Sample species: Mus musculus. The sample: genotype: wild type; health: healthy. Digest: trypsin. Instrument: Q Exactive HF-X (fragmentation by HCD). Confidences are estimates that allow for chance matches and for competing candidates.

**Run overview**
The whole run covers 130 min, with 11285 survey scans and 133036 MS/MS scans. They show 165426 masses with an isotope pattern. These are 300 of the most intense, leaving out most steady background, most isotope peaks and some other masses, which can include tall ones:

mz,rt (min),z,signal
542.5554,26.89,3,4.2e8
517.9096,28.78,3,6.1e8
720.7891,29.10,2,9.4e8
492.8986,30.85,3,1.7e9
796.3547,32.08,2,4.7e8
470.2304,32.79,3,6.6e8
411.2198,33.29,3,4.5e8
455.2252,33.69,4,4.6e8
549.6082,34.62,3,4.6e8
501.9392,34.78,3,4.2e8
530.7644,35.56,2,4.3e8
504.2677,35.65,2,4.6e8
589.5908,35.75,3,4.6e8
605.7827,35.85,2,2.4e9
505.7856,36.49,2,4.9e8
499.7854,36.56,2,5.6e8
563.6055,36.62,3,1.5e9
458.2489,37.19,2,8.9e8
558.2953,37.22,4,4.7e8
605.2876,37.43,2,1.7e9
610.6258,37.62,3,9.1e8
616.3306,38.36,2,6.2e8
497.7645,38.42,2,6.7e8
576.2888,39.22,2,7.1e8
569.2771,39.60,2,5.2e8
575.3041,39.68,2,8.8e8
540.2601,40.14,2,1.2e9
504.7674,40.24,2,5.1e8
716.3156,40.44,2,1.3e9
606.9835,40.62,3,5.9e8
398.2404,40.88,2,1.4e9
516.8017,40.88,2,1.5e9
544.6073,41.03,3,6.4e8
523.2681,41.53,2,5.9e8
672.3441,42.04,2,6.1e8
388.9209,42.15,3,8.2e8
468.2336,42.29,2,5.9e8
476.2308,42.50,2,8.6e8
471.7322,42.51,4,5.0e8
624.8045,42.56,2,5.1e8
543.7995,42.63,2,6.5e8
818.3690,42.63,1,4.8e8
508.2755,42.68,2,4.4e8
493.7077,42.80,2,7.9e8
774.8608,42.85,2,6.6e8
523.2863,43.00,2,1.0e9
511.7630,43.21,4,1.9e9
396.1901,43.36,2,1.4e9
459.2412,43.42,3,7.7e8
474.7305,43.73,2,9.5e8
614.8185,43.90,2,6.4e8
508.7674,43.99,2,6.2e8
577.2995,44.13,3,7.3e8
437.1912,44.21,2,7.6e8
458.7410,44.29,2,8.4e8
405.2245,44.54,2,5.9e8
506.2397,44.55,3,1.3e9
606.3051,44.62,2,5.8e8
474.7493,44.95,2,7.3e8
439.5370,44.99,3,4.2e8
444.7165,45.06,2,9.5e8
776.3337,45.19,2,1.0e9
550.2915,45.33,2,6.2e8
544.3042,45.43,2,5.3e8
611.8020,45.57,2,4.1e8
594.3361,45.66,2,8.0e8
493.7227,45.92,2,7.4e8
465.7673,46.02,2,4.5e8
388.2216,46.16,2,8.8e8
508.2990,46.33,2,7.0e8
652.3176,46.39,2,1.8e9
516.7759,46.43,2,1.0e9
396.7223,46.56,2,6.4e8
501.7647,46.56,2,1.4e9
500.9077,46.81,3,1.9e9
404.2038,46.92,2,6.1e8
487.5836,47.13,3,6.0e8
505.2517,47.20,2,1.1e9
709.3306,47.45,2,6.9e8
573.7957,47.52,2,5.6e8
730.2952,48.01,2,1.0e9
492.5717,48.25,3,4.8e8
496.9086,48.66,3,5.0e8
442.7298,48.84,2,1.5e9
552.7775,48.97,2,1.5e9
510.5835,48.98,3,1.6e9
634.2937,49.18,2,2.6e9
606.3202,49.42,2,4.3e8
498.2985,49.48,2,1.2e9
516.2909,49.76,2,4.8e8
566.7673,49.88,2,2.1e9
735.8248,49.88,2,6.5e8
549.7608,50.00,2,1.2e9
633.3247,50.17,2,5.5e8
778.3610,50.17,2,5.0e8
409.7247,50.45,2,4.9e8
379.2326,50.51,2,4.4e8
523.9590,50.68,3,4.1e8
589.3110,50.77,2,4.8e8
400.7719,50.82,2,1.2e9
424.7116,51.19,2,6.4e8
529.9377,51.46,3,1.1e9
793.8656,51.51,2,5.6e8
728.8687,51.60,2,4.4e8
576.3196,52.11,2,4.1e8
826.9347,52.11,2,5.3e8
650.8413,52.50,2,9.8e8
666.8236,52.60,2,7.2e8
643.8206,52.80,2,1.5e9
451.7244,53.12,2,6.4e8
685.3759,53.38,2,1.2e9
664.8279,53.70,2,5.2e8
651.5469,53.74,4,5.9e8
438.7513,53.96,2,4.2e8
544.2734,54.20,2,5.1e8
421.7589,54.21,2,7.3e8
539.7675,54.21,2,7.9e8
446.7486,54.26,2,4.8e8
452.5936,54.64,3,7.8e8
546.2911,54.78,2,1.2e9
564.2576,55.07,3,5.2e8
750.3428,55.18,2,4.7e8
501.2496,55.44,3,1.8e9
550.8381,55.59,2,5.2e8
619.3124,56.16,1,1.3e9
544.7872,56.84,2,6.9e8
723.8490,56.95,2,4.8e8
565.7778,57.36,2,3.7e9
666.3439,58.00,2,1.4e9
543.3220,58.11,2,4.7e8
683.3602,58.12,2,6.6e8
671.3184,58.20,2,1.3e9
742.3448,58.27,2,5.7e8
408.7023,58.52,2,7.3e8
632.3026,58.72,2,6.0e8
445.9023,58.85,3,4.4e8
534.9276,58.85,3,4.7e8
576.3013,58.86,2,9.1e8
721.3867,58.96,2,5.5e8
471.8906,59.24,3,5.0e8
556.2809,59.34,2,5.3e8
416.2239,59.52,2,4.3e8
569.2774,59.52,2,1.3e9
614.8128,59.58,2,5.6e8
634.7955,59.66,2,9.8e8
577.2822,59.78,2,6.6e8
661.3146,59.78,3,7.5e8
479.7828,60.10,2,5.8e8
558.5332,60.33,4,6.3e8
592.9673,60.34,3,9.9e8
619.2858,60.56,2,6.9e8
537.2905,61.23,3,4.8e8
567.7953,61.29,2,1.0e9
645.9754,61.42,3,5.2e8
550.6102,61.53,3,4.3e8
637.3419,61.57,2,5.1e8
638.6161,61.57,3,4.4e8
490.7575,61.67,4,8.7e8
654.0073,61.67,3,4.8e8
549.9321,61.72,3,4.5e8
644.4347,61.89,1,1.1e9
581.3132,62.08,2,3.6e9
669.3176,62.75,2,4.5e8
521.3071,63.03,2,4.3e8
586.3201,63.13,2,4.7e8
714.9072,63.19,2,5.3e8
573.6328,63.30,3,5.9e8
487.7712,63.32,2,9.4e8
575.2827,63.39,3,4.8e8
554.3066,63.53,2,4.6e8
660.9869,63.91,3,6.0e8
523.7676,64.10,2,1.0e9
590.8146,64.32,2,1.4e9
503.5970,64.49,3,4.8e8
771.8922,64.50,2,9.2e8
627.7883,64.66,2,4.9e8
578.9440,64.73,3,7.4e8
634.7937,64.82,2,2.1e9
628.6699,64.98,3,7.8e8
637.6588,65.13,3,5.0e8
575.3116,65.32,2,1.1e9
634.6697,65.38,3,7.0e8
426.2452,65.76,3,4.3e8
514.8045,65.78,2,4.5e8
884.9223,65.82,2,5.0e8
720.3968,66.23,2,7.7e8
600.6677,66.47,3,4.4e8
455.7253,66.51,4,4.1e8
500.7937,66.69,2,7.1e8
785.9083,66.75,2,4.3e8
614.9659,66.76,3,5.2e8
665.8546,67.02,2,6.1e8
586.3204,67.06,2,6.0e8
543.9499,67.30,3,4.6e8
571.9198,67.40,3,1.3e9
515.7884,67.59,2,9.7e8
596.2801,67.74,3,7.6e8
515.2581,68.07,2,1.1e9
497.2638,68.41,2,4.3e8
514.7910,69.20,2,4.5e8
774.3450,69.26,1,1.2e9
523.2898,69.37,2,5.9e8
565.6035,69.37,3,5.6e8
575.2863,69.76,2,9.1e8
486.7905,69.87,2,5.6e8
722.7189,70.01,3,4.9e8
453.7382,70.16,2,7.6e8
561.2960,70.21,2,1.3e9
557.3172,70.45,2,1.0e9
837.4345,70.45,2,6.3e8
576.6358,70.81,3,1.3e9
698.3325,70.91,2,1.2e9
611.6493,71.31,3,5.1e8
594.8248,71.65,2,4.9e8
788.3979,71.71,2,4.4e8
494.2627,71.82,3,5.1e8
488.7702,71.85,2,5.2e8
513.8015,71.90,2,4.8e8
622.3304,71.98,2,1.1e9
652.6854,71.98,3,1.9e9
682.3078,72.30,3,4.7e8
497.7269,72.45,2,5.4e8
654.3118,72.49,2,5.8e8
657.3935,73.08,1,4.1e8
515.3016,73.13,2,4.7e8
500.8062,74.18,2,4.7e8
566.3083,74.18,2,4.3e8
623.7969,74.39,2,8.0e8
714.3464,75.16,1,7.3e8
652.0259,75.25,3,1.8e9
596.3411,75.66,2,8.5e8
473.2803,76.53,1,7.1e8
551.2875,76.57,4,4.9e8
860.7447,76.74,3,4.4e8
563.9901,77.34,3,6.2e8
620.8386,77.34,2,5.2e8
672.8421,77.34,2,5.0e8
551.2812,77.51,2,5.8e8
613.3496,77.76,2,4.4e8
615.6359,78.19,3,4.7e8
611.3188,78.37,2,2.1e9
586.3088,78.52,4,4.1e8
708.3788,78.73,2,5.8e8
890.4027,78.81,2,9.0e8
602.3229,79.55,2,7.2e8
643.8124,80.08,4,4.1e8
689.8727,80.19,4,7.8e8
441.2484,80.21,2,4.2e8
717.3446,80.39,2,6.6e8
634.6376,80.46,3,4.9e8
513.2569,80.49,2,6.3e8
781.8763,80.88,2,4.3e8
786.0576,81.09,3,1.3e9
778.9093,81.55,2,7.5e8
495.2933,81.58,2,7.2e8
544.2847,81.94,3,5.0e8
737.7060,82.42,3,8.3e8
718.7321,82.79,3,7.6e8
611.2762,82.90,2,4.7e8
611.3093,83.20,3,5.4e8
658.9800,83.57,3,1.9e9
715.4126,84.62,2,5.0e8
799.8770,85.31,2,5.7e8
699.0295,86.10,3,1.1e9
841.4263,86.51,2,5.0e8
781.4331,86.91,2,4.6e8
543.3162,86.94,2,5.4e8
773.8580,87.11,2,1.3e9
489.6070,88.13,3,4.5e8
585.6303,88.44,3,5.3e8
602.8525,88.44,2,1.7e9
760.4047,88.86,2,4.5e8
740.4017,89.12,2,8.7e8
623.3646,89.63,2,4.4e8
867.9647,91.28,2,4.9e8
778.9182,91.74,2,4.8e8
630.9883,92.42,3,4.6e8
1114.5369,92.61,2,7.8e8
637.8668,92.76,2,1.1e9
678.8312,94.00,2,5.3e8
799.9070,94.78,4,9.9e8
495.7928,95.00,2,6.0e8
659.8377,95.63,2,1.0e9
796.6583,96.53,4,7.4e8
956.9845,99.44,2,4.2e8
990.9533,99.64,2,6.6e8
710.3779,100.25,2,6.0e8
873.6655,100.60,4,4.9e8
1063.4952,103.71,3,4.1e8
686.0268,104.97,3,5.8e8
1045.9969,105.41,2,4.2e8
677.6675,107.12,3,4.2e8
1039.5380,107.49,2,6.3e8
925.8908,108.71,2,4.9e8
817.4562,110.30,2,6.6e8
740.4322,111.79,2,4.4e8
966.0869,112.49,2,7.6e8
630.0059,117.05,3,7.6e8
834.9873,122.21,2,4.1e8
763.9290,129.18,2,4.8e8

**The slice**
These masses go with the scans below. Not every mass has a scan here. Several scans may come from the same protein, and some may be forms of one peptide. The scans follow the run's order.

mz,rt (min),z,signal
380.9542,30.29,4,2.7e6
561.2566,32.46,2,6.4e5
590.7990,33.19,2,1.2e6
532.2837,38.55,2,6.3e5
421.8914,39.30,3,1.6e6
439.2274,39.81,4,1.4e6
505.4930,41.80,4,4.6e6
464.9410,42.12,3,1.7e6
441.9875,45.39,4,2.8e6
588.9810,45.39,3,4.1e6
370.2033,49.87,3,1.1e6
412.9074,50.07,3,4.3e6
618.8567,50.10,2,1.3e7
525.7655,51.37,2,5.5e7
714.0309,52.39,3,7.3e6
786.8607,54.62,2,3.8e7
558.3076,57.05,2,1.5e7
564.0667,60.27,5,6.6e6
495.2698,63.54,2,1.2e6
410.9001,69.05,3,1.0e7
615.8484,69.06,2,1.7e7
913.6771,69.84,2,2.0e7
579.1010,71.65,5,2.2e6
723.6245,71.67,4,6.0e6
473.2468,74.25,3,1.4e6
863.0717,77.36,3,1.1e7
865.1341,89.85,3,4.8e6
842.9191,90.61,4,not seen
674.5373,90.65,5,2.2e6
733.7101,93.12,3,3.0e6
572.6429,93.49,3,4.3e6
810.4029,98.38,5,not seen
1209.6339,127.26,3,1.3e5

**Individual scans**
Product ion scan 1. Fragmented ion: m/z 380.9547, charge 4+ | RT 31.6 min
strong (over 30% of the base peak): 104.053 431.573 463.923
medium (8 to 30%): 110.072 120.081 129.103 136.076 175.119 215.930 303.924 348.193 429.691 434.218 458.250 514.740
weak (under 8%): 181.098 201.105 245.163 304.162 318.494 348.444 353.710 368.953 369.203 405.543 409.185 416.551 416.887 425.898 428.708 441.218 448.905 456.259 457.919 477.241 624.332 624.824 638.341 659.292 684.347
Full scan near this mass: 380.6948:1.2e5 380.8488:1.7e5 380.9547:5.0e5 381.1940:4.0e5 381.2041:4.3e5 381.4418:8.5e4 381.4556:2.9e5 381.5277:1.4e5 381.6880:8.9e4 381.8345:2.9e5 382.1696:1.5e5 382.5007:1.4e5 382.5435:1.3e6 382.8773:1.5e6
Labelled peaks: nothing assigned
Sequence: unknown

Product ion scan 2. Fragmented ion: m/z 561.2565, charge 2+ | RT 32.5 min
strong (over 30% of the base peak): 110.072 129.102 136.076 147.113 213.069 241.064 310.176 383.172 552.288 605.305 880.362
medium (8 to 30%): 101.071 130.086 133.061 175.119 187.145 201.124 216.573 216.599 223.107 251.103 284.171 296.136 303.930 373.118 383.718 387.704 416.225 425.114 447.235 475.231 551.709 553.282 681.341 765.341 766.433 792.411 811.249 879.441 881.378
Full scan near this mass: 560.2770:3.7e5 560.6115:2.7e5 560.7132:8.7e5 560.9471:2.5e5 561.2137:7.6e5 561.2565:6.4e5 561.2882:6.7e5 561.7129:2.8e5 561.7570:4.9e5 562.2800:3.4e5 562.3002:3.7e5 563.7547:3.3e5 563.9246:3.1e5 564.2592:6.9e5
Labelled peaks: y(1) 147.113; y(2) 284.171; y(7)²⁺ 475.231; y(1)-H2O 129.102; y(1)-NH3 130.086; imm. H 110.072; imm. Y 136.076
Sequence: GDYNKEMHK
Confidence: favoured

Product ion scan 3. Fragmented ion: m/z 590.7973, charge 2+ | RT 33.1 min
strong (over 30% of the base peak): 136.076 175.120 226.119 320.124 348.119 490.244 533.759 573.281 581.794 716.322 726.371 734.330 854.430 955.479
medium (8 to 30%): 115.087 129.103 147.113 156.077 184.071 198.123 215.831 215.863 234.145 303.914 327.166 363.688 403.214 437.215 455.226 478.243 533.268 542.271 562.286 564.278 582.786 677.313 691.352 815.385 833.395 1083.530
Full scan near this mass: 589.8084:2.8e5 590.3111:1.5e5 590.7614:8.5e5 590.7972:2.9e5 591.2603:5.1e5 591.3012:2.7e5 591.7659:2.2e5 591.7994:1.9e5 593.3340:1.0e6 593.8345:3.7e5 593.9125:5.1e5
Labelled peaks: y(1) 175.120; y(3) 403.214; y(4) 490.244; y(6) 726.371; y(6)²⁺ 363.688; y(7) 854.430; y(8) 955.479; y(8)²⁺ 478.243; y(9) 1083.530; y(9)²⁺ 542.271; b(2) 226.119; b(3) 327.166; b(4) 455.226; b(6) 691.352; y(9)-H2O²⁺ 533.268; y(9)-NH3²⁺ 533.759; b(4)-H2O 437.215; a(2) 198.123; p-H2O²⁺ 581.794
Sequence: PQTQHVSPMR
Confidence: secure

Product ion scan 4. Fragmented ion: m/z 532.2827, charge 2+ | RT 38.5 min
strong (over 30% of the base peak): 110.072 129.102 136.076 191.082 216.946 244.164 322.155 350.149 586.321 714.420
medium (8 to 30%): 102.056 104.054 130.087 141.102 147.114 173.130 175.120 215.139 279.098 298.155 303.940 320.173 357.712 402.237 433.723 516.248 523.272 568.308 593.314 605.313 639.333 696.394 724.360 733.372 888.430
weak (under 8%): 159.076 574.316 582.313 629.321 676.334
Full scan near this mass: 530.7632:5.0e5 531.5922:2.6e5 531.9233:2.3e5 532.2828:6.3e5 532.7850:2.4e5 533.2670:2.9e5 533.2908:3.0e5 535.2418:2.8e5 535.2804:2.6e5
Labelled peaks: y(1) 147.114; y(2) 244.164; y(4) 402.237; y(6) 586.321; y(7) 714.420; y(7)²⁺ 357.712; b(2) 350.149; y(1)-H2O 129.102; y(1)-NH3 130.087; y(6)-H2O 568.308; a(2) 322.155; p-H2O²⁺ 523.272; GT internal 159.076; imm. Y 136.076
Sequence: YWKPSGTPK
Confidence: secure

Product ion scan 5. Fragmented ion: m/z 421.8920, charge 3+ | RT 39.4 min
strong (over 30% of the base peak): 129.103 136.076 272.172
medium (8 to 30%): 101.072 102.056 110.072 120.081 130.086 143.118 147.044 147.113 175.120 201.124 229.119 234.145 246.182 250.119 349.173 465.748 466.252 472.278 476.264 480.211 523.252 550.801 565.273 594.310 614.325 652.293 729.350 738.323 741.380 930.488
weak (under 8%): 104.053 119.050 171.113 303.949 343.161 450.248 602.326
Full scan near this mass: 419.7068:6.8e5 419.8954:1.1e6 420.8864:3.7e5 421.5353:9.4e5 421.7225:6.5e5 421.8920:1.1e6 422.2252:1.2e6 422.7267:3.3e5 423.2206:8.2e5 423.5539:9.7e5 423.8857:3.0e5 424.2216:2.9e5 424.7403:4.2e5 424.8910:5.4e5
Labelled peaks: y(1) 147.113; y(2) 246.182; y(4) 472.278; y(8) 930.488; y(8)²⁺ 465.748; y(10)²⁺ 550.801; y(1)-H2O 129.103; y(1)-NH3 130.086; imm. E 102.056; imm. Y 136.076
Sequence: YGISNEKPEVK
Confidence: secure

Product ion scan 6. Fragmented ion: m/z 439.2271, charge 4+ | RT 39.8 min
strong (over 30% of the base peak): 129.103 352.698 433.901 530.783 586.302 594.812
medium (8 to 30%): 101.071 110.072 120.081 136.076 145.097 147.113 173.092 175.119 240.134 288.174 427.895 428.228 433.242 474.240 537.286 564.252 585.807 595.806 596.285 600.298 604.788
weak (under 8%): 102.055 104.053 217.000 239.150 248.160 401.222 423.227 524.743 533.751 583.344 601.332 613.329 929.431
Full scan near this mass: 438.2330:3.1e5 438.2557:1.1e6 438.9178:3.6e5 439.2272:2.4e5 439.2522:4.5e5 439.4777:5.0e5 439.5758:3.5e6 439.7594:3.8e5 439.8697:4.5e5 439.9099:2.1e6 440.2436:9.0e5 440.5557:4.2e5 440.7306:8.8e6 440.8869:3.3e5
Labelled peaks: y(1) 147.113; y(2) 248.160; y(4) 433.242; b(11)²⁺ 604.788; y(1)-H2O 129.103; b(9)-H2O²⁺ 474.240; imm. Q 101.071; imm. E 102.055; imm. H 110.072
Sequence: AAHTAERLDQDINATK
Confidence: probable

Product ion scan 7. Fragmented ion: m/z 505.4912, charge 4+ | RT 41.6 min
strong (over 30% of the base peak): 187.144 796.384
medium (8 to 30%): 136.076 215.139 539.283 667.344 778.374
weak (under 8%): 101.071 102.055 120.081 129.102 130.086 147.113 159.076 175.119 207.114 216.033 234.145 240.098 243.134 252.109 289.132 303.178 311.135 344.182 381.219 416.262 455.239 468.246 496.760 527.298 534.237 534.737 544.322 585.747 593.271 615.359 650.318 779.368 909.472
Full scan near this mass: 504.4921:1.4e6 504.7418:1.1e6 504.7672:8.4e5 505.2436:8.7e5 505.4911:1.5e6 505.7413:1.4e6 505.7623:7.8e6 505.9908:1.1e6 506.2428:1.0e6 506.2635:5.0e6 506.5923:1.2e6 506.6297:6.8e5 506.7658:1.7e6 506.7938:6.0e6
Labelled peaks: y(1) 175.119; y(2) 303.178; y(3) 416.262; y(4) 544.322; y(5) 615.359; b(2) 252.109; b(10)²⁺ 585.747; y(4)-NH3 527.298; imm. Q 101.071; imm. E 102.055; imm. Y 136.076
Sequence: NHMAEESKNEYAAQLQR
Confidence: probable
Apparently also in the isolation window: TIEQASFSK (2+, m/z 505.76): y(1) 147.113; b(2) 215.139; y(2) 234.145; b(3) 344.182; y(4) 468.246; y(5) 539.283; y(6) 667.344; y(7) 796.384; y(8) 909.472

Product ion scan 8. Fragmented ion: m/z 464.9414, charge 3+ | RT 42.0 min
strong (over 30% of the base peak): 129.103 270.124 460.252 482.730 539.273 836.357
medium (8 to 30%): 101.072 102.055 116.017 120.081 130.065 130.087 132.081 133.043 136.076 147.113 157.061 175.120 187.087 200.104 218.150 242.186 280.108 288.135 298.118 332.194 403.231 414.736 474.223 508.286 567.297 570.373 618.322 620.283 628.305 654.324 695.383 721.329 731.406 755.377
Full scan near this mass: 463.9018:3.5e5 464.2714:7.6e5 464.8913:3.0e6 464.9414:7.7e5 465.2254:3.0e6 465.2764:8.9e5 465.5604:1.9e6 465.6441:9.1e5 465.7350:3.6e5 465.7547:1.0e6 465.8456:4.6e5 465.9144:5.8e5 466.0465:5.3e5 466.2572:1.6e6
Labelled peaks: y(1) 175.120; y(5) 570.373; b(6) 695.383; b(9)-H2O²⁺ 508.286; imm. Q 101.072
Sequence: DNVRPLQPLGKR
Confidence: probable
Apparently also in the isolation window: EWLKDTC[+57.0215]GANAK (3+, m/z 464.89): y(1) 147.113; y(2) 218.150; y(3) 332.194; y(4) 403.231; y(5) 460.252; y(6) 620.283; y(7) 721.329; y(8) 836.357

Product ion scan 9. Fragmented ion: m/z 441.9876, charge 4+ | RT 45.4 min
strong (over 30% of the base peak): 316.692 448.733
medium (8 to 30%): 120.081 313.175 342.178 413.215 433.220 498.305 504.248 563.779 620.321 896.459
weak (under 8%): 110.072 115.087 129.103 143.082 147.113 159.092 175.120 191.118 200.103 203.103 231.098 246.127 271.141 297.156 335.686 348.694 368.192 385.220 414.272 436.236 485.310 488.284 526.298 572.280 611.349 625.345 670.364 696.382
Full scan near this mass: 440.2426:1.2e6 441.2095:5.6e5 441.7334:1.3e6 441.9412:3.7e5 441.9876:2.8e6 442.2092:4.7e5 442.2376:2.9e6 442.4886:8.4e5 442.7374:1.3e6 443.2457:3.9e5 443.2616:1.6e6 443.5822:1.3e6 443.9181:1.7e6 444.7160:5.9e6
Labelled peaks: y(1) 175.120; y(5) 670.364; y(5)²⁺ 335.686; y(7) 896.459; y(7)²⁺ 448.733; y(9)²⁺ 563.779; y(10)²⁺ 620.321; b(2) 143.082; b(3) 200.103; b(4) 271.141; b(5) 342.178; b(6) 413.215; b(7) 526.298; y(8)-H2O²⁺ 504.248; a(2) 115.087; a(6) 385.220; a(7) 498.305; imm. H 110.072
Sequence: AAGAAAIITEPEHTKER
Confidence: secure

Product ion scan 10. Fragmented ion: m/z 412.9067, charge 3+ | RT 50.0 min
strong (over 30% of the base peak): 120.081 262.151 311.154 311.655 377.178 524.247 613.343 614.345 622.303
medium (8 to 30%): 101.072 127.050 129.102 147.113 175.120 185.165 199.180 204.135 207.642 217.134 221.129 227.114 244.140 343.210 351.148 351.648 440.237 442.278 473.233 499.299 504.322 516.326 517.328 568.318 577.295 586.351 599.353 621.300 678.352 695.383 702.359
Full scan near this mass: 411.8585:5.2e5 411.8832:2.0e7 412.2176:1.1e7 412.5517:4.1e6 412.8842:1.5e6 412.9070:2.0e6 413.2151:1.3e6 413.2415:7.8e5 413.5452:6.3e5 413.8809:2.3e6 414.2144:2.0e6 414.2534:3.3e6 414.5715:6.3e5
Labelled peaks: y(1) 147.113; y(2) 204.135; y(4)²⁺ 207.642; y(9)²⁺ 504.322; b(6) 695.383; y(1)-H2O 129.102; b(6)-NH3 678.352; imm. Q 101.072
Sequence: DNVRPLQPLGK
Confidence: probable
Apparently also in the isolation window: SRVVGNPFDSR (3+, m/z 411.88): y(1) 175.120; b(2) 244.140; y(2) 262.151; b(3) 343.210; y(3) 377.178; b(4) 442.278; b(5) 499.299; y(4) 524.247; b(6) 613.343; y(5) 621.300

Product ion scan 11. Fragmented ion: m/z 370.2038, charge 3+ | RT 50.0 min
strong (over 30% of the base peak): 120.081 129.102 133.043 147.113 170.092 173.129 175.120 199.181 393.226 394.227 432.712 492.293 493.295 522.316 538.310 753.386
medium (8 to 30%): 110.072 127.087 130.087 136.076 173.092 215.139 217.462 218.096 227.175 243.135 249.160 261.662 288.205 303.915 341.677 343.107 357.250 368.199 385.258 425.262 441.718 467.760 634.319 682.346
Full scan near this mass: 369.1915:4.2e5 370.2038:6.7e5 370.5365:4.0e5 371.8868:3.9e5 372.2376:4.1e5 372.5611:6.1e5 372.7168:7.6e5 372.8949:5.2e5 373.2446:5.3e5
Labelled peaks: y(1) 175.120; y(2) 288.205; y(3) 425.262; y(4) 522.316; y(4)²⁺ 261.662; y(5) 682.346; y(5)²⁺ 341.677; y(6) 753.386; y(7)²⁺ 441.718; b(2) 227.175; y(7)-H2O²⁺ 432.712; a(2) 199.181; imm. H 110.072; imm. C(cam) 133.043
Sequence: LLEAC[+57.0215]PHLR
Confidence: secure

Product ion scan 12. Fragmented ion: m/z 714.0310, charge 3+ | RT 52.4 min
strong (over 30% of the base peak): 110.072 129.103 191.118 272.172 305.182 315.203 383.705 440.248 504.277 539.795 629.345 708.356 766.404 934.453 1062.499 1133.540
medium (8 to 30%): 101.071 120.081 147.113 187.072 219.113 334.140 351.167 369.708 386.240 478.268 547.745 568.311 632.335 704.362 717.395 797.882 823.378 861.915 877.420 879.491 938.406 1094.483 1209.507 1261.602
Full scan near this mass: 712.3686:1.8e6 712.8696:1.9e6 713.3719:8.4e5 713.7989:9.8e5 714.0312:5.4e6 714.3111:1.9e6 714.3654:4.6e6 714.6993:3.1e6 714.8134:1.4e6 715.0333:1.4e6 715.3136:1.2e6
Labelled peaks: y(1) 147.113; y(3) 305.182; y(7) 717.395; y(8) 877.420; y(10) 1062.499; y(11) 1133.540; y(12) 1261.602; b(5) 629.345; b(6) 766.404; b(6)²⁺ 383.705; b(7) 879.491; b(7)²⁺ 440.248; b(8)²⁺ 504.277; b(9)²⁺ 539.795; b(10)²⁺ 568.311; b(11)²⁺ 632.335; b(14)²⁺ 797.882; b(15)²⁺ 861.915; y(1)-H2O 129.103; p-NH3³⁺ 708.356; imm. Q 101.071; imm. H 110.072
Sequence: MREIVHIQAGQC[+57.0215]GNQIGTK
Confidence: secure
Apparently also in the isolation window: AFDC[+57.0215]PETEYPAK (2+, m/z 714.31): b(2) 219.113; y(3) 315.203; b(3) 334.140; y(4) 478.268; y(8) 934.453; y(9) 1094.483; y(10) 1209.507

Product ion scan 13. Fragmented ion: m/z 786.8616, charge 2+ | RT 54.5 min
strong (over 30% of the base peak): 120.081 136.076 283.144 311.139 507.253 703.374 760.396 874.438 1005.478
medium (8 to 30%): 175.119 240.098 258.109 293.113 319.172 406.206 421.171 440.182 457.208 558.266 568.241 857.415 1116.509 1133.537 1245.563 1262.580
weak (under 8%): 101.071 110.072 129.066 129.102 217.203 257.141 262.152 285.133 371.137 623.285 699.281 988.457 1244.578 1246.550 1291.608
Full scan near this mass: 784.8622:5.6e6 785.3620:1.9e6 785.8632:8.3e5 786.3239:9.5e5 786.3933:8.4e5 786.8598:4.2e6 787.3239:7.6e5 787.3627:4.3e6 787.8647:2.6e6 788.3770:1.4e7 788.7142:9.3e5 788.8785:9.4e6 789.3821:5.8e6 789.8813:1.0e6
Labelled peaks: y(1) 175.119; y(2) 262.152; y(3) 319.172; y(4) 406.206; y(5) 507.253; y(7) 703.374; y(8) 760.396; y(9) 874.438; y(10) 1005.478; y(11) 1133.537; y(12) 1262.580; b(2) 311.139; b(3) 440.182; b(4) 568.241; b(5) 699.281; y(9)-NH3 857.415; y(10)-NH3 988.457; y(11)-NH3 1116.509; y(11)-H2O²⁺ 558.266; y(12)-H2O 1244.578; y(12)-NH3 1245.563; y(12)-NH3²⁺ 623.285; a(2) 283.144; EQ-H2O internal 240.098; EQ internal 258.109; YE internal 293.113; YEQ internal 421.171; imm. Q 101.071; imm. F 120.081; imm. Y 136.076
Sequence: FYEQMNGPVTSGSR
Confidence: secure

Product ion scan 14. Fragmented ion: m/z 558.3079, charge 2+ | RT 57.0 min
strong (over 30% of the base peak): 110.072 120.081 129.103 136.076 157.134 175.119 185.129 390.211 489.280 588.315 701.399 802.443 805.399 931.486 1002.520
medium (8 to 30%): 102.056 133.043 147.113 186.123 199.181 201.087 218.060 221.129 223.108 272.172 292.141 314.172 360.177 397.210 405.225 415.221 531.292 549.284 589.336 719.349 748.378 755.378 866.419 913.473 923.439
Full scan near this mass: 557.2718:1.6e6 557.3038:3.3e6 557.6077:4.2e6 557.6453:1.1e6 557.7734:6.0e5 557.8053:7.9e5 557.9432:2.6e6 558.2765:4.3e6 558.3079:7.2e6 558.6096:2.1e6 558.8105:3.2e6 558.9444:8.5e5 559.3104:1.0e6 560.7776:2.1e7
Labelled peaks: y(1) 175.119; y(4) 531.292; y(5) 588.315; y(6) 701.399; y(7) 802.443; y(8) 931.486; y(9) 1002.520; b(2) 185.129; b(3) 314.172; b(4) 415.221; y(8)-H2O 913.473; b(4)-H2O 397.210; a(2) 157.134; AE internal 201.087; imm. E 102.056
Sequence: IAETLGNIER
Confidence: secure

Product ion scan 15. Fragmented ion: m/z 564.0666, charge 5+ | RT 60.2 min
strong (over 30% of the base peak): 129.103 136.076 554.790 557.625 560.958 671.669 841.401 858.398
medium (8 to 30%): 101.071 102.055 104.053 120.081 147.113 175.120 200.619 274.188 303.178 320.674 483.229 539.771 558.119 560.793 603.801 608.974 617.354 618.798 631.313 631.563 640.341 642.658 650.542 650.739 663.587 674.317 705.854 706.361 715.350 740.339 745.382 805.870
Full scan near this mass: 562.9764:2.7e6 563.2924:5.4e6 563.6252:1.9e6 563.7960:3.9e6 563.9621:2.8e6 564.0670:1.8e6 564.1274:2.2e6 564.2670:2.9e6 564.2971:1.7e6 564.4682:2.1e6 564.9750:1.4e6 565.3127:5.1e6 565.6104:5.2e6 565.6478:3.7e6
Labelled peaks: y(1) 175.120; y(2) 274.188; y(7) 858.398; y(10)²⁺ 618.798; y(12)²⁺ 740.339; y(13)²⁺ 805.870; b(2)²⁺ 129.103; b(6) 706.361; b(8)²⁺ 483.229; b(9)²⁺ 539.771; b(10)²⁺ 603.801; y(11)-NH3²⁺ 674.317; imm. Q 101.071; imm. E 102.055; imm. M 104.053; imm. Y 136.076
Sequence: KKN[+0.9840]GNYC[+57.0215]VLQMDQSYKPDENEVR
Confidence: favoured
Not ruled out: KKNGN[+0.9840]YC[+57.0215]VLQMDQSYKPDENEVR (outside chance)

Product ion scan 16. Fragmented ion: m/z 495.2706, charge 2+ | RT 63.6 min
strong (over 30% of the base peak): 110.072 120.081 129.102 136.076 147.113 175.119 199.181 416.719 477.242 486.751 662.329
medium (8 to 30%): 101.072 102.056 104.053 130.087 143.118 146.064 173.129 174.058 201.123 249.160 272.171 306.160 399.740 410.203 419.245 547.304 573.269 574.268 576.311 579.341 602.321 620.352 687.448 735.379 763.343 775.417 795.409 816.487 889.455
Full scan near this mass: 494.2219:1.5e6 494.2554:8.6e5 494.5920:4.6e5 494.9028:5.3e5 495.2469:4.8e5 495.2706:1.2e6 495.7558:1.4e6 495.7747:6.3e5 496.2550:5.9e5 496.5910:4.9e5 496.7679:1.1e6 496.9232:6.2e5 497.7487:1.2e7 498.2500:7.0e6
Labelled peaks: y(1) 147.113; y(6) 687.448; y(7) 816.487; b(1) 174.058; y(1)-H2O 129.102; y(1)-NH3 130.087; y(7)-H2O²⁺ 399.740; a(1) 146.064; p-NH3²⁺ 486.751; imm. E 102.056; imm. M 104.053
Sequence: [+42.0106]-MEALKVEK
Confidence: probable
Apparently also in the isolation window: QSLDQLMR (2+, m/z 495.76): y(1) 175.119; y(2) 306.160; y(3) 419.245; y(4) 547.304; y(5) 662.329; y(6) 775.417

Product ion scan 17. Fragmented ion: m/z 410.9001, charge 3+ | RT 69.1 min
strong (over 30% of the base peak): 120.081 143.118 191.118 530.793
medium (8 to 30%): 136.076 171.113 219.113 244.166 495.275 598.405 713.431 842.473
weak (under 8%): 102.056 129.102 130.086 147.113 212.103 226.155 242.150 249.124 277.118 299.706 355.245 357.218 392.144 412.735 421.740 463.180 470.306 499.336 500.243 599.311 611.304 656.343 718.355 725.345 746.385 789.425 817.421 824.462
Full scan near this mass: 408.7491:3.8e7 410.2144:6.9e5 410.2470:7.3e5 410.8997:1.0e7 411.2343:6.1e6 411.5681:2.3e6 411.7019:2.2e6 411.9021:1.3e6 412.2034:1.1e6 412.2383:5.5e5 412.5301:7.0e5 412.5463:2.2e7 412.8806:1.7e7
Labelled peaks: y(1) 147.113; y(2) 244.166; y(4) 499.336; y(5) 598.405; y(5)²⁺ 299.706; y(6) 713.431; y(6)²⁺ 357.218; y(7) 842.473; y(7)²⁺ 421.740; y(8)²⁺ 495.275; y(9)²⁺ 530.793; b(2) 171.113; b(3) 242.150; y(1)-H2O 129.102; y(1)-NH3 130.086; y(2)-H2O 226.155; y(7)-H2O 824.462; y(7)-H2O²⁺ 412.735; a(2) 143.118; AF-CO internal 191.118; AF internal 219.113; FE-CO internal 249.124; FE internal 277.118; VRV internal 355.245; FED internal 392.144; AFED internal 463.180; EDVR internal 500.243; imm. E 102.056; imm. F 120.081
Sequence: GIAFEDVRVPK
Confidence: secure

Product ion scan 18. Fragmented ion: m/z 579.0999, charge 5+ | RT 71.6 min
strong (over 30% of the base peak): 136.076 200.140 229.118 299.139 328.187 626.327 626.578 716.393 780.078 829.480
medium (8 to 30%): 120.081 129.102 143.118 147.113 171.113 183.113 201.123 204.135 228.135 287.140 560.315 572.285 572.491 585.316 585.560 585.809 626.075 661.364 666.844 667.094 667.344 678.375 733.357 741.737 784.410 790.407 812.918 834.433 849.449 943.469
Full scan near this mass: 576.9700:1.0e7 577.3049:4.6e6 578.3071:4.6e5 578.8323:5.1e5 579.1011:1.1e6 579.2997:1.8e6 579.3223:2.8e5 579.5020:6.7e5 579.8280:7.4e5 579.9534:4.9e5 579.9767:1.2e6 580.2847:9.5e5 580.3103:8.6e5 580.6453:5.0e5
Labelled peaks: y(1) 147.113; y(2) 204.135; y(19)³⁺ 741.737; y(20)³⁺ 780.078; y(21)³⁺ 834.433; b(2) 228.135; y(1)-H2O 129.102; a(2) 200.140; imm. Y 136.076
Sequence: NLYYDEDQKLNMKDNVRPLQPLGK
Confidence: probable

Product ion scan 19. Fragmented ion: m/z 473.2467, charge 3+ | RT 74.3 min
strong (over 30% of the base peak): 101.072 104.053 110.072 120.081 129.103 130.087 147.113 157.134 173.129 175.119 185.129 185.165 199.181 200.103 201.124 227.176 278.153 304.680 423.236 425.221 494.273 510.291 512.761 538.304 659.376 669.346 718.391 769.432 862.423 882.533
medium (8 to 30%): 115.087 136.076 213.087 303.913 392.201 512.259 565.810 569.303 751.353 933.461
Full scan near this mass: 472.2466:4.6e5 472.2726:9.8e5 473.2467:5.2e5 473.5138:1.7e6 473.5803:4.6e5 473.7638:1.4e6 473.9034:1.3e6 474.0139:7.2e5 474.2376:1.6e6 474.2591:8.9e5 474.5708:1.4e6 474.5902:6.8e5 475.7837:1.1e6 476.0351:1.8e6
Labelled peaks: y(1) 175.119; y(6) 862.423; y(7) 933.461; b(2) 185.129; b(6)-H2O 538.304; a(2) 157.134
Sequence: LAGDKAN[+0.9840]SWWLR
Confidence: uncertain

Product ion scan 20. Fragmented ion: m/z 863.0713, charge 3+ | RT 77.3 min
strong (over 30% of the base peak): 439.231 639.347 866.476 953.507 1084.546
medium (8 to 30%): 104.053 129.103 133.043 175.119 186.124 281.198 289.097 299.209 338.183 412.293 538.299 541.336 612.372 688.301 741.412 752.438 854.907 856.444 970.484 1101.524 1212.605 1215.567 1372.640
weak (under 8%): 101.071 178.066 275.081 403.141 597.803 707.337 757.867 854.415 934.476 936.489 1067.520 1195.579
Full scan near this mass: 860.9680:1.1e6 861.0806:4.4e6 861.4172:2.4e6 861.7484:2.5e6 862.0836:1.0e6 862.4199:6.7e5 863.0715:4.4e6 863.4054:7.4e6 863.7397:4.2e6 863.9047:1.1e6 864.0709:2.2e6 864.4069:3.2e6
Labelled peaks: y(1) 175.119; y(2) 338.183; y(3) 439.231; y(4) 538.299; y(5) 639.347; y(6) 752.438; y(7) 866.476; y(8) 953.507; y(9) 1084.546; y(10) 1212.605; y(11) 1372.640; b(2) 186.124; b(3) 299.209; b(4) 412.293; b(5) 541.336; b(6) 612.372; b(7) 741.412; b(8) 856.444; b(9) 970.484; b(10) 1101.524; b(11) 1215.567; b(12)²⁺ 688.301; y(8)-NH3 936.489; y(9)-NH3 1067.520; y(10)-NH3 1195.579; y(10)-H2O²⁺ 597.803; b(3)-H2O 281.198; NC[+57.0215] internal 275.081; C[+57.0215]Q internal 289.097; NC[+57.0215]Q internal 403.141; imm. Q 101.071; imm. M 104.053; imm. C(cam) 133.043
Sequence: GKLIEAEDNMNC[+57.0215]QMSNITVTYR
Confidence: secure

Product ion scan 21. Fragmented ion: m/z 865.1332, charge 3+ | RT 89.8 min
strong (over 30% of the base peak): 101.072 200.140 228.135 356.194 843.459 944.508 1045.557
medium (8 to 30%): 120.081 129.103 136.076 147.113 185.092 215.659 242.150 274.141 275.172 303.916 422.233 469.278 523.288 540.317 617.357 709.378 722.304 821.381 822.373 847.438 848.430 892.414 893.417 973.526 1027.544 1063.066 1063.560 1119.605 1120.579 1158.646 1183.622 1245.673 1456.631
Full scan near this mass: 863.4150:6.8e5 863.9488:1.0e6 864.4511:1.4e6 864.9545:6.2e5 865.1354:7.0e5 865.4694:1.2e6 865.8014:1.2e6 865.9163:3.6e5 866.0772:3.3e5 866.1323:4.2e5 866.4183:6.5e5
Labelled peaks: y(1) 147.113; y(2) 275.172; y(5) 617.357; y(7) 843.459; y(7)²⁺ 422.233; y(8) 944.508; y(9) 1045.557; y(10) 1158.646; y(11) 1245.673; y(19)²⁺ 1027.544; y(20)²⁺ 1063.066; y(21)²⁺ 1119.605; b(2) 228.135; b(3) 356.194; b(4) 469.278; b(5) 540.317; y(1)-H2O 129.103; b(14)-H2O²⁺ 709.378; a(2) 200.140; LQ internal 242.150; SVS internal 274.141; imm. Q 101.072; y(20)²⁺ 13C 1063.560
Sequence: NLQLAVTDHIGSVSITTPEQTIQK
Confidence: secure

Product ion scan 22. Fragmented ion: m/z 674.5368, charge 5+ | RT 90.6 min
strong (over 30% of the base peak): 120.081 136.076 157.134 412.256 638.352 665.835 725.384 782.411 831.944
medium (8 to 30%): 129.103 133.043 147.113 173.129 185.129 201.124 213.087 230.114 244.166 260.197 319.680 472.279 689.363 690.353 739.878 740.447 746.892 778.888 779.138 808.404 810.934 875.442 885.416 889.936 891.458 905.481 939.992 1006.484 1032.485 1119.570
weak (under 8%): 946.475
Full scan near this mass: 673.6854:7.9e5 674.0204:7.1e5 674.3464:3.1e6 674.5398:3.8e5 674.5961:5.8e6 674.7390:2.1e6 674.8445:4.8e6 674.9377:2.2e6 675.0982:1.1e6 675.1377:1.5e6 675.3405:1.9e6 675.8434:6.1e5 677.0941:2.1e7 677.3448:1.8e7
Labelled peaks: y(1) 147.113; y(2) 260.197; y(4) 472.279; y(14)²⁺ 808.404; y(15)²⁺ 889.936; y(16)²⁺ 946.475; b(2) 201.124; y(1)-H2O 129.103; a(2) 173.129; imm. Y 136.076
Sequence: LSGPNNEAMDHVVILYSADKIHDDVYPDLK
Confidence: uncertain
Apparently also in the isolation window: ALEATTEHIRQELAVFC[+57.0215]SPEPPAK (4+, m/z 674.34): b(2) 185.129; y(4) 412.256; y(6) 638.352; y(7) 725.384; y(8) 885.416; y(9) 1032.485

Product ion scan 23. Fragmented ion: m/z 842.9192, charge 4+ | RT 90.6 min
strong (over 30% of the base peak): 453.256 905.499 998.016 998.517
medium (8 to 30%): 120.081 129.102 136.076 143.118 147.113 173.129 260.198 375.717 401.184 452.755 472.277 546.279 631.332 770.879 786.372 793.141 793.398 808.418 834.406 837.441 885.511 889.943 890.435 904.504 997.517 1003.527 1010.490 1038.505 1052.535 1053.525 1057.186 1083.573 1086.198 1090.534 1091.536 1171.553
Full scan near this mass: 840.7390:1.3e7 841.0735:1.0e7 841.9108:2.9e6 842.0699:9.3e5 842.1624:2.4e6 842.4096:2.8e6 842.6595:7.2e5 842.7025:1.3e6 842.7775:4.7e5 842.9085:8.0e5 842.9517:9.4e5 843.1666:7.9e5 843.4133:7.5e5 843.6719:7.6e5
Labelled peaks: y(1) 147.113; y(2) 260.198; y(4) 472.277; y(15)²⁺ 889.943; y(18)²⁺ 1052.535; y(1)-H2O 129.102; a(2) 173.129; imm. Y 136.076
Sequence: LSGPNNEAMDHVVILYSADKIHDDVYPDLK
Confidence: uncertain

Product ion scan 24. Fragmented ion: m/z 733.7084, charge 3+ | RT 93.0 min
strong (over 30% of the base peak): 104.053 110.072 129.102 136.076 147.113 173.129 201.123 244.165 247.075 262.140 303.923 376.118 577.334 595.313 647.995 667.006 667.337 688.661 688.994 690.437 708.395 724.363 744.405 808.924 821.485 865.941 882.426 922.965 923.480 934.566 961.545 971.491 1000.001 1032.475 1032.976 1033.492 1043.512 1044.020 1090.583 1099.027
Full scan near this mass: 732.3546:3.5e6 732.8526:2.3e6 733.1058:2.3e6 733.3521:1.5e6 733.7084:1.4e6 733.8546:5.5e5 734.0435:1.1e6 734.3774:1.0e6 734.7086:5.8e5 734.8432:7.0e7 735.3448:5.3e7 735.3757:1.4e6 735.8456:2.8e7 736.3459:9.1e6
Labelled peaks: y(1) 147.113; y(2) 262.140; y(5) 595.313; y(6) 708.395; y(7) 821.485; y(8) 934.566; y(13)²⁺ 744.405; y(14)²⁺ 808.924; y(15)²⁺ 865.941; y(16)²⁺ 922.965; y(17)²⁺ 971.491; y(17)³⁺ 647.995; y(18)²⁺ 1000.001; y(18)³⁺ 667.006; y(19)²⁺ 1043.512; b(2) 201.123; y(1)-H2O 129.102; y(10)-NH3²⁺ 577.334; a(2) 173.129; MD internal 247.075; imm. M 104.053; imm. H 110.072; imm. Y 136.076; y(18)³⁺ 13C 667.337; y(19)²⁺ 13C 1044.020
Sequence: LSGPNNEAMDHVIILYAVDK
Confidence: secure

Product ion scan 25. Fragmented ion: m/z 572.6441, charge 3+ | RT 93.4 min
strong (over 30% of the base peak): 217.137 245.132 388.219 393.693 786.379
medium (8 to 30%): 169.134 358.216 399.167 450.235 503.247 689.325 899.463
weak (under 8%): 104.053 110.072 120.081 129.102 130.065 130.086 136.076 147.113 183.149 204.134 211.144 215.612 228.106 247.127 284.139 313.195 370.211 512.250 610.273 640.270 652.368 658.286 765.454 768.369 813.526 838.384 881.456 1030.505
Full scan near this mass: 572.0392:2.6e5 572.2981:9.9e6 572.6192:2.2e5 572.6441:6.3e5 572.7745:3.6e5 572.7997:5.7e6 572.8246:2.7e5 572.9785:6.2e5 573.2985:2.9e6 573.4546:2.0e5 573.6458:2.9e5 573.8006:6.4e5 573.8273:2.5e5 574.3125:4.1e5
Labelled peaks: y(1) 147.113; y(5) 652.368; y(6) 765.454; b(5) 610.273; b(7) 838.384; y(1)-H2O 129.102; y(1)-NH3 130.086; imm. H 110.072; imm. Y 136.076
Sequence: HTQWGLDLLDKYVK
Confidence: probable
Apparently also in the isolation window: IMLPWDPSGK (2+, m/z 572.30): y(2) 204.134; b(2) 245.132; b(3) 358.216; y(4) 388.219; y(5) 503.247; y(6) 689.325; y(7) 786.379; y(8) 899.463; y(9) 1030.505

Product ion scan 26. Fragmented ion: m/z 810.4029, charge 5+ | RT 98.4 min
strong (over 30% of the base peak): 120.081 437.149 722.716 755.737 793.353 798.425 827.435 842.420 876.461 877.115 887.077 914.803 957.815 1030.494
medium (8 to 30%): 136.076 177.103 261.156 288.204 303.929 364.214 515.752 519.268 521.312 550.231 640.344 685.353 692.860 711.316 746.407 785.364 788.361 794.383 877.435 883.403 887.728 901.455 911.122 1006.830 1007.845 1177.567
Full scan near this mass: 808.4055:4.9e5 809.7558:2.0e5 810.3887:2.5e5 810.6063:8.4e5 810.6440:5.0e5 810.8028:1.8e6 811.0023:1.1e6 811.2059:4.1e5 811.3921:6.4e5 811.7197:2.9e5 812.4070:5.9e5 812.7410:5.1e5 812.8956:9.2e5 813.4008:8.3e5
Labelled peaks: y(2) 288.204; y(6)²⁺ 364.214; y(13)²⁺ 692.860; y(16)²⁺ 842.420; y(20)³⁺ 722.716; y(21)³⁺ 755.737; y(22)³⁺ 798.425; y(23)³⁺ 827.435; y(24)³⁺ 876.461; y(25)³⁺ 914.803; y(26)³⁺ 957.815; y(27)³⁺ 1006.830; b(5) 519.268; b(9) 901.455; b(10) 1030.494; b(10)²⁺ 515.752; b(11) 1177.567; b(13)²⁺ 711.316; y(12)-H2O²⁺ 640.344; b(16)-H2O²⁺ 883.403; imm. F 120.081
Sequence: SGFARPGDLEFEDFSQVINRVPSDSSLGTPDGRPELR
Confidence: probable

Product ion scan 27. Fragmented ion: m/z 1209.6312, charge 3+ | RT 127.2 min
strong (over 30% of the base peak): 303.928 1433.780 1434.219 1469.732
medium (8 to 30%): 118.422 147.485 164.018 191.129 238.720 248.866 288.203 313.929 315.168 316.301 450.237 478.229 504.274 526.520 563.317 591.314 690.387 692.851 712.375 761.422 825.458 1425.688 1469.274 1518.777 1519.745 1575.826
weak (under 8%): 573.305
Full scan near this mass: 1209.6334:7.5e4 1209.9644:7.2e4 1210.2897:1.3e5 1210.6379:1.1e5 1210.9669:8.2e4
Labelled peaks: y(2) 288.203; y(4) 504.274; y(6) 712.375; y(7) 825.458; y(28)²⁺ 1469.274; y(29)²⁺ 1518.777; b(4) 315.168; b(5) 478.229; b(6) 591.314; b(7) 690.387; b(8) 761.422; y(13)-H2O 1433.780; b(6)-H2O 573.305; a(5) 450.237; a(6) 563.317
Sequence: SGVAYIVAPSGSTADKVVIEAC[+57.0215]DELGIVLAHTDLR
Confidence: probable

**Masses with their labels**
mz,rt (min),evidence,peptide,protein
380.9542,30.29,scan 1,unknown,-
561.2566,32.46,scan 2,GDYNKEMHK (uncertain),"Ezr, if the peptide is right"
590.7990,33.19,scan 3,PQTQHVSPMR,Eef1d
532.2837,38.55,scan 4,YWKPSGTPK,Mgll
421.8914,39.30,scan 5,YGISNEKPEVK,Paf1
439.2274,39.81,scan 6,AAHTAERLDQDINATK,Trip10
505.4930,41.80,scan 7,NHMAEESKNEYAAQLQR,Trip10
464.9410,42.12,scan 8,DNVRPLQPLGKR,Ca4
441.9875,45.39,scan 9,AAGAAAIITEPEHTKER,Rcc2
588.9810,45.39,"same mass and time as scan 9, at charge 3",AAGAAAIITEPEHTKER,Rcc2
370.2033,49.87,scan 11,LLEAC[+57.0215]PHLR,Fbxl8
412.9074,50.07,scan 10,DNVRPLQPLGK,Ca4
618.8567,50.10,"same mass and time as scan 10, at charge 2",DNVRPLQPLGK,Ca4
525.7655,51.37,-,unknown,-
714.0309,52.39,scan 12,MREIVHIQAGQC[+57.0215]GNQIGTK,Tubb6
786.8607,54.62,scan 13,FYEQMNGPVTSGSR,Eef1d
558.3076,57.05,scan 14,IAETLGNIER,Trip10
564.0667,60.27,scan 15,KKN[+0.9840]GNYC[+57.0215]VLQMDQSYKPDENEVR (site uncertain),Atic
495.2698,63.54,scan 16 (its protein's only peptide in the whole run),[+42.0106]-MEALKVEK,Smyd3 (rests on one peptide)
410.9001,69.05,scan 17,GIAFEDVRVPK,Acadm
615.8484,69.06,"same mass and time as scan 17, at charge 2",GIAFEDVRVPK,Acadm
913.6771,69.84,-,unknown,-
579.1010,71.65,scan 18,NLYYDEDQKLNMKDNVRPLQPLGK,Ca4
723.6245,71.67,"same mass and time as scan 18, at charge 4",NLYYDEDQKLNMKDNVRPLQPLGK,Ca4
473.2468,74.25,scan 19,LAGDKAN[+0.9840]SWWLR (uncertain),"Atic, if the peptide is right"
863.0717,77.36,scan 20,GKLIEAEDNMNC[+57.0215]QMSNITVTYR,Snrpd3
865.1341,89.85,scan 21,NLQLAVTDHIGSVSITTPEQTIQK,CAR-like soluble protein (Q1RME4)
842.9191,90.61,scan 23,LSGPNNEAMDHVVILYSADKIHDDVYPDLK (uncertain),"CAR-like soluble protein (Q1RME4), if the peptide is right"
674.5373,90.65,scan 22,LSGPNNEAMDHVVILYSADKIHDDVYPDLK (uncertain),"CAR-like soluble protein (Q1RME4), if the peptide is right"
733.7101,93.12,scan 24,LSGPNNEAMDHVIILYAVDK,CAR-like soluble protein (Q1RME4)
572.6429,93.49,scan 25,HTQWGLDLLDKYVK,Trip10
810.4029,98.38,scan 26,SGFARPGDLEFEDFSQVINRVPSDSSLGTPDGRPELR,Trip10
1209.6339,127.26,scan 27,SGVAYIVAPSGSTADKVVIEAC[+57.0215]DELGIVLAHTDLR,Atic

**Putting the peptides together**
- Scans 3 and 13: 2 peptides of Elongation factor 1-delta (Eef1d, P57776). These scans cover residues 25-38 and 127-136 of its 281 residues.
- Scans 6, 7, 14, 25 and 26: 5 peptides of Cdc42-interacting protein 4 (Trip10, Q8CJ53). These scans cover residues 17-30, 151-166, 180-196, 274-310 and 447-456 of its 603 residues.
- Scans 8, 10 and 18: 3 peptides of Carbonic anhydrase 4 (Ca4, Q64444). These scans cover residues 248-272 of its 305 residues.
- Scans 15 and 27: 2 peptides of Bifunctional purine biosynthesis protein ATIC (Atic, Q9CWJ9). These scans cover residues 357-379 and 554-588 of its 592 residues. Scan 19 may belong here too.
- Scans 21 and 24: 2 peptides of CAR-like soluble protein (Gm1123, Q1RME4). These scans cover residues 60-79 and 258-281 of its 390 residues. Scans 22 and 23 may belong here too.